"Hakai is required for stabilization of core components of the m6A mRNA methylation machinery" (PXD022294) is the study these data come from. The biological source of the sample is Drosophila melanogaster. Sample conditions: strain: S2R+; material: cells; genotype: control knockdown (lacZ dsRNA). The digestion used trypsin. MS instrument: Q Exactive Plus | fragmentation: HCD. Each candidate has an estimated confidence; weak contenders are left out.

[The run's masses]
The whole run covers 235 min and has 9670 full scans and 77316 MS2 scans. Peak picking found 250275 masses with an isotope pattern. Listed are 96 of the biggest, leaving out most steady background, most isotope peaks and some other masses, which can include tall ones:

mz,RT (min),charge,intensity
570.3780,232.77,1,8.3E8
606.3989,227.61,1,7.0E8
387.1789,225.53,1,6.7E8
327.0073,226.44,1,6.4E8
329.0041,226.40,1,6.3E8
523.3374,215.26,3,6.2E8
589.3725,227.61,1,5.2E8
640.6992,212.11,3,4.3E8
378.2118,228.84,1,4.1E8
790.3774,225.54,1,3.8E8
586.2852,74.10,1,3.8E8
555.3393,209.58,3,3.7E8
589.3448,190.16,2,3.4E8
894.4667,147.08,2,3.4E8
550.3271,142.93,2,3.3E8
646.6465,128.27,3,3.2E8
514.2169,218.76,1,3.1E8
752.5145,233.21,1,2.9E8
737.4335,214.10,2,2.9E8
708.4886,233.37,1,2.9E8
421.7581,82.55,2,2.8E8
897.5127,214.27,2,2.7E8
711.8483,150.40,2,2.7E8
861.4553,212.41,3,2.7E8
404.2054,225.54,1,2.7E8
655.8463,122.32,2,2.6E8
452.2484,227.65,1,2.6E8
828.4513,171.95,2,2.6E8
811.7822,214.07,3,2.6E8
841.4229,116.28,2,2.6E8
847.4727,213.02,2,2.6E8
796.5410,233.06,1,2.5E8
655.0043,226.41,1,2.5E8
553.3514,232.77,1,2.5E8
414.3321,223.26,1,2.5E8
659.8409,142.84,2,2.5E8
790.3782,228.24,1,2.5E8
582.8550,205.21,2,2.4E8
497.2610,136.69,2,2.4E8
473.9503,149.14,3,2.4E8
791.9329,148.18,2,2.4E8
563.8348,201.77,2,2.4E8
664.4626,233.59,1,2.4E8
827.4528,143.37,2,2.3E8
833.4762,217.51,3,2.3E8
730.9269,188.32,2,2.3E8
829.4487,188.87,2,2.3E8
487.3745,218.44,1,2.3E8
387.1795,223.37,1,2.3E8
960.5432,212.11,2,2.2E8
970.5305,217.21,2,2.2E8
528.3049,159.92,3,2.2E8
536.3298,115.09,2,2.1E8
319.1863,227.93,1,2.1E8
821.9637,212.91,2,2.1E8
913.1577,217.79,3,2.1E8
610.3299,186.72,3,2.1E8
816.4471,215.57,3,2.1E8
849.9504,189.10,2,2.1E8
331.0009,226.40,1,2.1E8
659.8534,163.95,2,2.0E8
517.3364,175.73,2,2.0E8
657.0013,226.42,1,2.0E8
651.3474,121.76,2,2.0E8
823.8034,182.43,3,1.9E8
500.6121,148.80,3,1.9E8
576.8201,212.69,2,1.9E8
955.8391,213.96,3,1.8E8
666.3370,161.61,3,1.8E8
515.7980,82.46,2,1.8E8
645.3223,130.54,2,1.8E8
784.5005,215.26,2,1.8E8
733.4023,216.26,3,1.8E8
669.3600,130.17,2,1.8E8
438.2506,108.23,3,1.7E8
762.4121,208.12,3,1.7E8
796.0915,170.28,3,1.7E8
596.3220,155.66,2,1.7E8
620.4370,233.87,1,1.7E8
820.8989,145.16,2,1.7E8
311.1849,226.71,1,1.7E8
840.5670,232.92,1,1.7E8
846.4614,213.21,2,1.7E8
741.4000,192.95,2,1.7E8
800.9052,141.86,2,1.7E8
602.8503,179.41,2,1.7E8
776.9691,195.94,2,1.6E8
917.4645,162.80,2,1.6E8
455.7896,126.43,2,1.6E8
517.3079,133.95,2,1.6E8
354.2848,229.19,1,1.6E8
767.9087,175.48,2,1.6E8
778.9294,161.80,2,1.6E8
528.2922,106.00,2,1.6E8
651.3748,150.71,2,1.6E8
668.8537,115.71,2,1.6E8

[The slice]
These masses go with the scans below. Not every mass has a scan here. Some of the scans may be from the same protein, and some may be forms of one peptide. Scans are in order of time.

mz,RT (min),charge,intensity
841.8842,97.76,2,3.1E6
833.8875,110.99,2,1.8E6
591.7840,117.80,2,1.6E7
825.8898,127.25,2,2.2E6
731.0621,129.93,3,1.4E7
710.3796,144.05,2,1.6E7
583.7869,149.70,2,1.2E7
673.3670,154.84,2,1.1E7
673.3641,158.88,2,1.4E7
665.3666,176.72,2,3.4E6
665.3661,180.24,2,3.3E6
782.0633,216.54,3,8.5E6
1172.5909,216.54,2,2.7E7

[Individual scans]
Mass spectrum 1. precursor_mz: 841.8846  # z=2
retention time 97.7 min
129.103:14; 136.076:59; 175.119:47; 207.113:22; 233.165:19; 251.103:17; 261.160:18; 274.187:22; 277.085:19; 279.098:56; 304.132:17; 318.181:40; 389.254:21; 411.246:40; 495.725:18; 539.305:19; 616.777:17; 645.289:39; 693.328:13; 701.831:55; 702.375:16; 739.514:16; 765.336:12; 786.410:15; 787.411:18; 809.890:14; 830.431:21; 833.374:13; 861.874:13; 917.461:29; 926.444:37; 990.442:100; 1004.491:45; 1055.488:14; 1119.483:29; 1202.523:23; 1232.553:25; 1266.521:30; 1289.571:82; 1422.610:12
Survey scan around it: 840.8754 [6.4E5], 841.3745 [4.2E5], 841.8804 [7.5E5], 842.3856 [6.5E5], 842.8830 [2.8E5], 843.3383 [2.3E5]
Possible sequences:
* LFGVM[+15.9949]EPQNSNQM[+15.9949]R [firm]
Assignments:
175.119 → y1+
765.336 → y6+
990.442 → y8+
495.725 → y8++
1119.483 → y9+
1266.521 → y10+
1422.610 → y12+
261.160 → b2+
318.181 → b3+
693.328 → b6+
926.444 → y8-CH4SO+
1055.488 → y9-CH4SO+
1202.523 → y10-CH4SO+
233.165 → a2+
809.890 → p-CH4SO++
833.374 → p-NH3++
304.132 → int(GVM[+15.9949])

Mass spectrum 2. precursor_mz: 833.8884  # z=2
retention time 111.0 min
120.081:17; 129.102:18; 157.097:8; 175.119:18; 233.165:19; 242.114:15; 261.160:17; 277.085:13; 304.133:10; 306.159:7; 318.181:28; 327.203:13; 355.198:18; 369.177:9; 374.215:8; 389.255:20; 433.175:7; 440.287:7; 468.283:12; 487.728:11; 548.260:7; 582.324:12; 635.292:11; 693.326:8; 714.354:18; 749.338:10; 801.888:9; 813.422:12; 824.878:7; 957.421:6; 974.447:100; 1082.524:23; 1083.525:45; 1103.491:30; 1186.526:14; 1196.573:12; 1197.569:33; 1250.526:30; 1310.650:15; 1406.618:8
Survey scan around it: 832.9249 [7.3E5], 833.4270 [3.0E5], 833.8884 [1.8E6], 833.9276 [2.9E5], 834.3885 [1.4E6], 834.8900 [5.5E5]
Compared with scan 1, the neutral mass is about 15.99 Da lighter. The peaks in common include that scan's b2+, b3+, b6+ and y1+. Moved by the same mass, divided by the ion's charge: scan 1's y6+ to 749.338, y8+ to 974.447, y8++ to 487.728, y9+ to 1103.491, y10+ to 1250.526.
Possible sequences:
* LFGVM[+15.9949]EPQNSNQMR [firm]
Assignments:
175.119 → y1+
306.159 → y2+
548.260 → y4+
635.292 → y5+
749.338 → y6+
974.447 → y8+
487.728 → y8++
1103.491 → y9+
1250.526 → y10+
1406.618 → y12+
261.160 → b2+
318.181 → b3+
693.326 → b6+
957.421 → y8-NH3+
1186.526 → y10-CH4SO+
233.165 → a2+
801.888 → p-CH4SO++
824.878 → p-H2O++
129.102 → int(GV-CO)
157.097 → int(GV)
277.085 → int(M[+15.9949]E)
304.133 → int(GVM[+15.9949])
433.175 → int(GVM[+15.9949]E)
120.081 → imm F
Further peaks fit a co-eluting peptide: SPGLINPGDVPQDAQR (2+, m/z 832.42): b3+ 242.114, b4+ 355.198, y3+ 374.215, b5+ 468.283, b6+ 582.324, y6+ 714.354, y7+ 813.422, y10+ 1082.524, y11+ 1196.573

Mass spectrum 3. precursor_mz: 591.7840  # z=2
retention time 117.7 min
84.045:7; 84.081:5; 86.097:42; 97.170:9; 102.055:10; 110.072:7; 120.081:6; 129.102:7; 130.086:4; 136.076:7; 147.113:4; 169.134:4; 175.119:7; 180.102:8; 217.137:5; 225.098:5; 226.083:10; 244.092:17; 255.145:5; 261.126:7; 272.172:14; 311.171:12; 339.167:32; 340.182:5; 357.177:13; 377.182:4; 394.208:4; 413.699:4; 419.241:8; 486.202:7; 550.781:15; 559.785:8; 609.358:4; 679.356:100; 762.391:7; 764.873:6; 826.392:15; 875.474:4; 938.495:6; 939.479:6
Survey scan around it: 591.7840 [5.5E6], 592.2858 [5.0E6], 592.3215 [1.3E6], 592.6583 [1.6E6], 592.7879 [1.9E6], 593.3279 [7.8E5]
Possible sequences:
* ENLM[+15.9949]PYFPR [firm]
Assignments:
175.119 → y1+
272.172 → y2+
419.241 → y3+
679.356 → y5+
340.182 → y5++
826.392 → y6+
413.699 → y6++
939.479 → y7+
244.092 → b2+
357.177 → b3+
255.145 → y2-NH3+
762.391 → y6-CH4SO+
875.474 → y7-CH4SO+
226.083 → b2-H2O+
339.167 → b3-H2O+
486.202 → b4-H2O+
102.055 → a1+
559.785 → p-CH4SO++
261.126 → int(LM[+15.9949])
84.045 → imm E-H2O
86.097 → imm L/I
120.081 → imm F
136.076 → imm Y

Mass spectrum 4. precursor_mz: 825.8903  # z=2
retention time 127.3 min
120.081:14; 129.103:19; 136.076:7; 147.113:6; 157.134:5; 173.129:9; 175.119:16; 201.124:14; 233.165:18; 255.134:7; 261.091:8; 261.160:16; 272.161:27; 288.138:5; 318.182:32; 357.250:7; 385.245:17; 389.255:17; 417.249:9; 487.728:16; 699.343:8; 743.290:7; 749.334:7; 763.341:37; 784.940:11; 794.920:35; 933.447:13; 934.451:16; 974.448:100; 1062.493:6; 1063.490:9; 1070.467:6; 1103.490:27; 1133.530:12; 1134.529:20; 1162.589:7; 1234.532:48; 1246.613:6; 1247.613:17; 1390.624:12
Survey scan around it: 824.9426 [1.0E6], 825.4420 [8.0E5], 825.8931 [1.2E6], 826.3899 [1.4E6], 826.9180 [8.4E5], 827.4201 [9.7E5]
Relative to scan 2, this peptide measures about 16.00 Da lighter. Recurring here: scan 2's b2+, b3+, y1+, y6+, y8+, y8++ and y9+. Shifted by that mass: scan 2's y10+ to 1234.532, y12+ to 1390.624.
Possible sequences:
* LFGVMEPQNSNQMR [firm]
Assignments:
175.119 → y1+
749.334 → y6+
974.448 → y8+
487.728 → y8++
1103.490 → y9+
1234.532 → y10+
1390.624 → y12+
261.160 → b2+
318.182 → b3+
417.249 → b4+
233.165 → a2+
389.255 → a4+
261.091 → int(ME)
288.138 → int(GVM)
120.081 → imm F

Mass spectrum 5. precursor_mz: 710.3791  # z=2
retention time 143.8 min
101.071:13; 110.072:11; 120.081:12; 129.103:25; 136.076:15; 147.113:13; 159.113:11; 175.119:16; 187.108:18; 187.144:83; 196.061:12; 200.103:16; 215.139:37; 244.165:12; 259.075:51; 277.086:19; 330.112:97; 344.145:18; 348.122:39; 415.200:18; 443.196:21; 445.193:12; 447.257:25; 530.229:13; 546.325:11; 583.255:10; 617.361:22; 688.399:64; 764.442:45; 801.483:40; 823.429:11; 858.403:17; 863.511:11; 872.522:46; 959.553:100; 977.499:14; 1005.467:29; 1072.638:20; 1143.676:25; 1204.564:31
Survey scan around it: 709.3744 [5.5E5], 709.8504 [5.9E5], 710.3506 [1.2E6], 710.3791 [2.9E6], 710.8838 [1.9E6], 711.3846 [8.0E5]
Possible sequences:
* EM[+15.9949]ALSAIAAVSAAAK [firm]
Assignments:
147.113 → y1+
447.257 → y5+
546.325 → y6+
617.361 → y7+
688.399 → y8+
801.483 → y9+
872.522 → y10+
959.553 → y11+
1072.638 → y12+
1143.676 → y13+
277.086 → b2+
348.122 → b3+
129.103 → y1-H2O+
259.075 → b2-H2O+
330.112 → b3-H2O+
443.196 → b4-H2O+
530.229 → b5-H2O+
159.113 → int(VS-CO)
187.108 → int(VS)

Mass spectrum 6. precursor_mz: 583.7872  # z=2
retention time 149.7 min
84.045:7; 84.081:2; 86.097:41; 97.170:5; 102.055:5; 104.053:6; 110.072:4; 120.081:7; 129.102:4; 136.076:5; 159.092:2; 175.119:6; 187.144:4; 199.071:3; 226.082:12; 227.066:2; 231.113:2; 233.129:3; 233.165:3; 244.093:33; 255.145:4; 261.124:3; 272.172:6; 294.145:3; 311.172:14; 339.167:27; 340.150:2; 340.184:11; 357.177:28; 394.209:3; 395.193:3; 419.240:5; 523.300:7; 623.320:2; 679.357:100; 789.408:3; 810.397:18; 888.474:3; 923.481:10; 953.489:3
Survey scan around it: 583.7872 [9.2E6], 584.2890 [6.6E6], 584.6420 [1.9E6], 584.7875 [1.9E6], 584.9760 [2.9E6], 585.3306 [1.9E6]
Compared with scan 3, this peptide measures about 15.99 Da lighter. Recurring here: scan 3's b2+, b3+, y1+, y2+, y3+, y5+ and y5++. Shifted by that mass: scan 3's y6+ to 810.397, y7+ to 923.481.
Possible sequences:
* ENLMPYFPR [firm]
Assignments:
175.119 → y1+
272.172 → y2+
419.240 → y3+
679.357 → y5+
340.184 → y5++
810.397 → y6+
923.481 → y7+
244.093 → b2+
357.177 → b3+
255.145 → y2-NH3+
226.082 → b2-H2O+
227.066 → b2-NH3+
339.167 → b3-H2O+
340.150 → b3-NH3+
102.055 → a1+
233.129 → int(PY-CO)
261.124 → int(PY)
84.045 → imm E-H2O
86.097 → imm L/I
104.053 → imm M
120.081 → imm F
136.076 → imm Y

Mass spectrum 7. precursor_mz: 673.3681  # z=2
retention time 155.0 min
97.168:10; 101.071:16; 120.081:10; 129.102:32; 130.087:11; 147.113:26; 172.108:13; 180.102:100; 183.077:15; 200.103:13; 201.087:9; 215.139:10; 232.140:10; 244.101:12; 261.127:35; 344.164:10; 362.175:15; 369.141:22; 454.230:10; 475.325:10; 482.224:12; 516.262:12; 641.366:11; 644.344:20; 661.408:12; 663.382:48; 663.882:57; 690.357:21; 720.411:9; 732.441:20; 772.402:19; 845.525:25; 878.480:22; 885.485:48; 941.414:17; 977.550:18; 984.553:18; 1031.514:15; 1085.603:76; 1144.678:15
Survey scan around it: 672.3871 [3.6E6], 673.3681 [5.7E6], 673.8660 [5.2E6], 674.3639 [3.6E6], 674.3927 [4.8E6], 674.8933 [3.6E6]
Possible sequences:
* IM[+15.9949]TVLQGC[+125.0477]LVK [good]
Assignments:
147.113 → y1+
644.344 → y5+
772.402 → y6+
885.485 → y7+
984.553 → y8+
1085.603 → y9+
261.127 → b2+
362.175 → b3+
129.102 → y1-H2O+
130.087 → y1-NH3+
344.164 → b3-H2O+
641.366 → p-CH4SO++
101.071 → imm Q

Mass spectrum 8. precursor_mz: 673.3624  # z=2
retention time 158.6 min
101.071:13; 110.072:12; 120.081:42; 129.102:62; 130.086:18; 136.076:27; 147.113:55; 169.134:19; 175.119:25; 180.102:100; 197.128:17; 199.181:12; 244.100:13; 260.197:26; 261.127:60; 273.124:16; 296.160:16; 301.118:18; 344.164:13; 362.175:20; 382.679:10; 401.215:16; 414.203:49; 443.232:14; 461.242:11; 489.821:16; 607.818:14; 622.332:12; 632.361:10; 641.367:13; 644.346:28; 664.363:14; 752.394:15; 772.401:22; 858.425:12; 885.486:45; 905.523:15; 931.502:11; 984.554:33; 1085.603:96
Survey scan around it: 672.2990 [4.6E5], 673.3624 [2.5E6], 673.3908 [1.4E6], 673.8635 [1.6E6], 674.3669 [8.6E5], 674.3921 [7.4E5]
Same precursor as scan 7, but 4 min later. Recurring here: scan 7's b2+, b3+, y1+, y5+, y6+, y7+, y8+ and y9+.
Possible sequences:
* IM[+15.9949]TVLQGC[+125.0477]LVK [firm]
Assignments:
147.113 → y1+
644.346 → y5+
772.401 → y6+
885.486 → y7+
984.554 → y8+
1085.603 → y9+
261.127 → b2+
362.175 → b3+
461.242 → b4+
129.102 → y1-H2O+
130.086 → y1-NH3+
607.818 → y10-H2O++
197.128 → b2-CH4SO+
344.164 → b3-H2O+
443.232 → b4-H2O+
641.367 → p-CH4SO++
664.363 → p-H2O++
101.071 → imm Q

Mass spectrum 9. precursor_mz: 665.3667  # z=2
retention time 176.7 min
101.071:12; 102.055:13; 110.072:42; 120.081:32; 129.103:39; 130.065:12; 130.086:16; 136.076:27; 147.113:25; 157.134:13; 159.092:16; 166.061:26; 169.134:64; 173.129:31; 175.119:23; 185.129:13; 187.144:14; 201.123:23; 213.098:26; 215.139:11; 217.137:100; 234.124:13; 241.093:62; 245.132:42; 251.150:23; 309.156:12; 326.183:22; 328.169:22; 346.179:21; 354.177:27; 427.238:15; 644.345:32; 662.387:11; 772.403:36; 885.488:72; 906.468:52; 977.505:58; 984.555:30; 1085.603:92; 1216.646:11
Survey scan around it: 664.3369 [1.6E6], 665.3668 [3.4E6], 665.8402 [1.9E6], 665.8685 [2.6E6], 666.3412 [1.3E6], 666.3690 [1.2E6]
Against scan 8, the neutral mass is about 15.99 Da lighter. The peaks in common include scan 8's y1+, y5+, y6+, y7+, y8+ and y9+. Moved by the same mass: that scan's b2+ to 245.132, b3+ to 346.179.
Possible sequences:
* IMTVLQGC[+125.0477]LVK [firm]
Assignments:
147.113 → y1+
644.345 → y5+
772.403 → y6+
885.488 → y7+
984.555 → y8+
1085.603 → y9+
1216.646 → y10+
245.132 → b2+
346.179 → b3+
129.103 → y1-H2O+
130.086 → y1-NH3+
328.169 → b3-H2O+
427.238 → b4-H2O+
217.137 → a2+
173.129 → int(TV-CO)
201.123 → int(TV)
101.071 → imm Q

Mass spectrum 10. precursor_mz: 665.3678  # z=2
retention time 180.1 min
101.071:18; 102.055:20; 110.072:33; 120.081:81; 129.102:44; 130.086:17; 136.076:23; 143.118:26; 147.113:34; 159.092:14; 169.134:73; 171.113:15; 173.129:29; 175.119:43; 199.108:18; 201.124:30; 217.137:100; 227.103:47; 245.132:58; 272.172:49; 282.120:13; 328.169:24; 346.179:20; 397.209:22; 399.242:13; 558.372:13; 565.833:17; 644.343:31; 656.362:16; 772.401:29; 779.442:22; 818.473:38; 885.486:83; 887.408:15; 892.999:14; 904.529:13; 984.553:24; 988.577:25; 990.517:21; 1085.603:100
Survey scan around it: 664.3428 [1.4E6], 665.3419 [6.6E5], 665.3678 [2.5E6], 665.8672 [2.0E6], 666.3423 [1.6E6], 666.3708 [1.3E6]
Same precursor as scan 9, but 3 min later. Recurring here: that scan's b2+, b3+, y1+, y5+, y6+, y7+, y8+ and y9+.
Possible sequences:
* IMTVLQGC[+125.0477]LVK [firm]
Assignments:
147.113 → y1+
644.343 → y5+
772.401 → y6+
885.486 → y7+
984.553 → y8+
1085.603 → y9+
245.132 → b2+
346.179 → b3+
129.102 → y1-H2O+
130.086 → y1-NH3+
328.169 → b3-H2O+
217.137 → a2+
656.362 → p-H2O++
173.129 → int(TV-CO)
201.124 → int(TV)
101.071 → imm Q

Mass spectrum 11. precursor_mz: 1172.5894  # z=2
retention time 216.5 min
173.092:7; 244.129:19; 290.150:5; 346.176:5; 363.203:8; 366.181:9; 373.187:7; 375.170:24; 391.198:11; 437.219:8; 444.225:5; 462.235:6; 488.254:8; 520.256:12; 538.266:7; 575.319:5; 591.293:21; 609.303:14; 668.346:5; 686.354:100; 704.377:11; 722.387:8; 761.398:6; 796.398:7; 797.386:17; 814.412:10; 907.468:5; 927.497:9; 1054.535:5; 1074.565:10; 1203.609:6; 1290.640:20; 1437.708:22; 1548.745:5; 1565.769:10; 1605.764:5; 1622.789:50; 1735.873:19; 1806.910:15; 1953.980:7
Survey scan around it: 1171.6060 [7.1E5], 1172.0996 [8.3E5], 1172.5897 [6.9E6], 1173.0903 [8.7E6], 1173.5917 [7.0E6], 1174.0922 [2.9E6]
Possible sequences:
* TAAFFALGQFSEFLQPTIC[+125.0477]K [firm]
Assignments:
375.170 → y2+
488.254 → y3+
686.354 → y5+
814.412 → y6+
927.497 → y7+
1074.565 → y8+
1203.609 → y9+
1290.640 → y10+
1437.708 → y11+
1565.769 → y12+
1622.789 → y13+
1735.873 → y14+
1806.910 → y15+
1953.980 → y16+
173.092 → b2+
244.129 → b3+
391.198 → b4+
538.266 → b5+
609.303 → b6+
722.387 → b7+
907.468 → b9+
1054.535 → b10+
668.346 → y5-H2O+
796.398 → y6-H2O+
797.386 → y6-NH3+
1548.745 → y12-NH3+
1605.764 → y13-NH3+
373.187 → b4-H2O+
520.256 → b5-H2O+
591.293 → b6-H2O+
704.377 → b7-H2O+
761.398 → b8-H2O+
363.203 → a4+
290.150 → int(AAF)
366.181 → int(AFF)
437.219 → int(AAFF)

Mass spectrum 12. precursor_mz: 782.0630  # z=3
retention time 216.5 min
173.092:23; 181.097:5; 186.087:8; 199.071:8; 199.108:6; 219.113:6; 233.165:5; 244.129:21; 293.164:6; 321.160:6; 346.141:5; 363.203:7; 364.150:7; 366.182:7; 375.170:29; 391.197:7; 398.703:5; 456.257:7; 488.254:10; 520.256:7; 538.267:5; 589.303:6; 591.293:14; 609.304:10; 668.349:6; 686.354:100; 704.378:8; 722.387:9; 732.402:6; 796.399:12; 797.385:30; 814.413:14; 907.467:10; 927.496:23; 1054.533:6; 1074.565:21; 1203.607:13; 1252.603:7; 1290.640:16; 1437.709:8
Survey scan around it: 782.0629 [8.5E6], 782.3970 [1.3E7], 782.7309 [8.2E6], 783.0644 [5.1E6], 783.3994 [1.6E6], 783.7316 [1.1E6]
The same neutral mass as scan 11, in a different charge state and at about the same time. The peaks in common include scan 11's y3+, y5+, y6+, y7+, y8+, y9+, y10+ and y11+.
Possible sequences:
* TAAFFALGQFSEFLQPTIC[+125.0477]K [firm]
Assignments:
375.170 → y2+
488.254 → y3+
589.303 → y4+
686.354 → y5+
814.413 → y6+
927.496 → y7+
1074.565 → y8+
1203.607 → y9+
1290.640 → y10+
1437.709 → y11+
173.092 → b2+
244.129 → b3+
391.197 → b4+
538.267 → b5+
609.304 → b6+
722.387 → b7+
907.467 → b9+
1054.533 → b10+
668.349 → y5-H2O+
796.399 → y6-H2O+
797.385 → y6-NH3+
398.703 → y6-H2O++
520.256 → b5-H2O+
591.293 → b6-H2O+
704.378 → b7-H2O+
1252.603 → b12-H2O+
363.203 → a4+
181.097 → int(PT-H2O)
186.087 → int(GQ)
199.108 → int(PT)
219.113 → int(AF)
346.141 → int(FSE-H2O)
364.150 → int(FSE)
366.182 → int(AFF)

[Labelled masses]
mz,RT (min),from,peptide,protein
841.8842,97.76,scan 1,LFGVM[+15.9949]EPQNSNQM[+15.9949]R,FI03275p (B5RIL6)
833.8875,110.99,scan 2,LFGVM[+15.9949]EPQNSNQMR,FI03275p (B5RIL6)
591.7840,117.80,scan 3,ENLM[+15.9949]PYFPR,FI03275p (B5RIL6)
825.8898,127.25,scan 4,LFGVMEPQNSNQMR,FI03275p (B5RIL6)
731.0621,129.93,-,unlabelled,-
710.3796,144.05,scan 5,EM[+15.9949]ALSAIAAVSAAAK,FI03275p (B5RIL6)
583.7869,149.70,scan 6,ENLMPYFPR,FI03275p (B5RIL6)
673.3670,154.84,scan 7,IM[+15.9949]TVLQGC[+125.0477]LVK,FI03275p (B5RIL6)
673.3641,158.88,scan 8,IM[+15.9949]TVLQGC[+125.0477]LVK,FI03275p (B5RIL6)
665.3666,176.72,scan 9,IMTVLQGC[+125.0477]LVK,FI03275p (B5RIL6)
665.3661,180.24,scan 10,IMTVLQGC[+125.0477]LVK,FI03275p (B5RIL6)
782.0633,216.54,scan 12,TAAFFALGQFSEFLQPTIC[+125.0477]K,FI03275p (B5RIL6)
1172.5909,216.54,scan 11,TAAFFALGQFSEFLQPTIC[+125.0477]K,FI03275p (B5RIL6)

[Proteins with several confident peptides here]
- Scans 1, 2, 3, 4, 5, 6, 7, 8, 9, 10, 11 and 12: 5 peptides of FI03275p (CG32164-RA, B5RIL6). These scans cover residues 455-474 and 533-581 of its 1120 residues.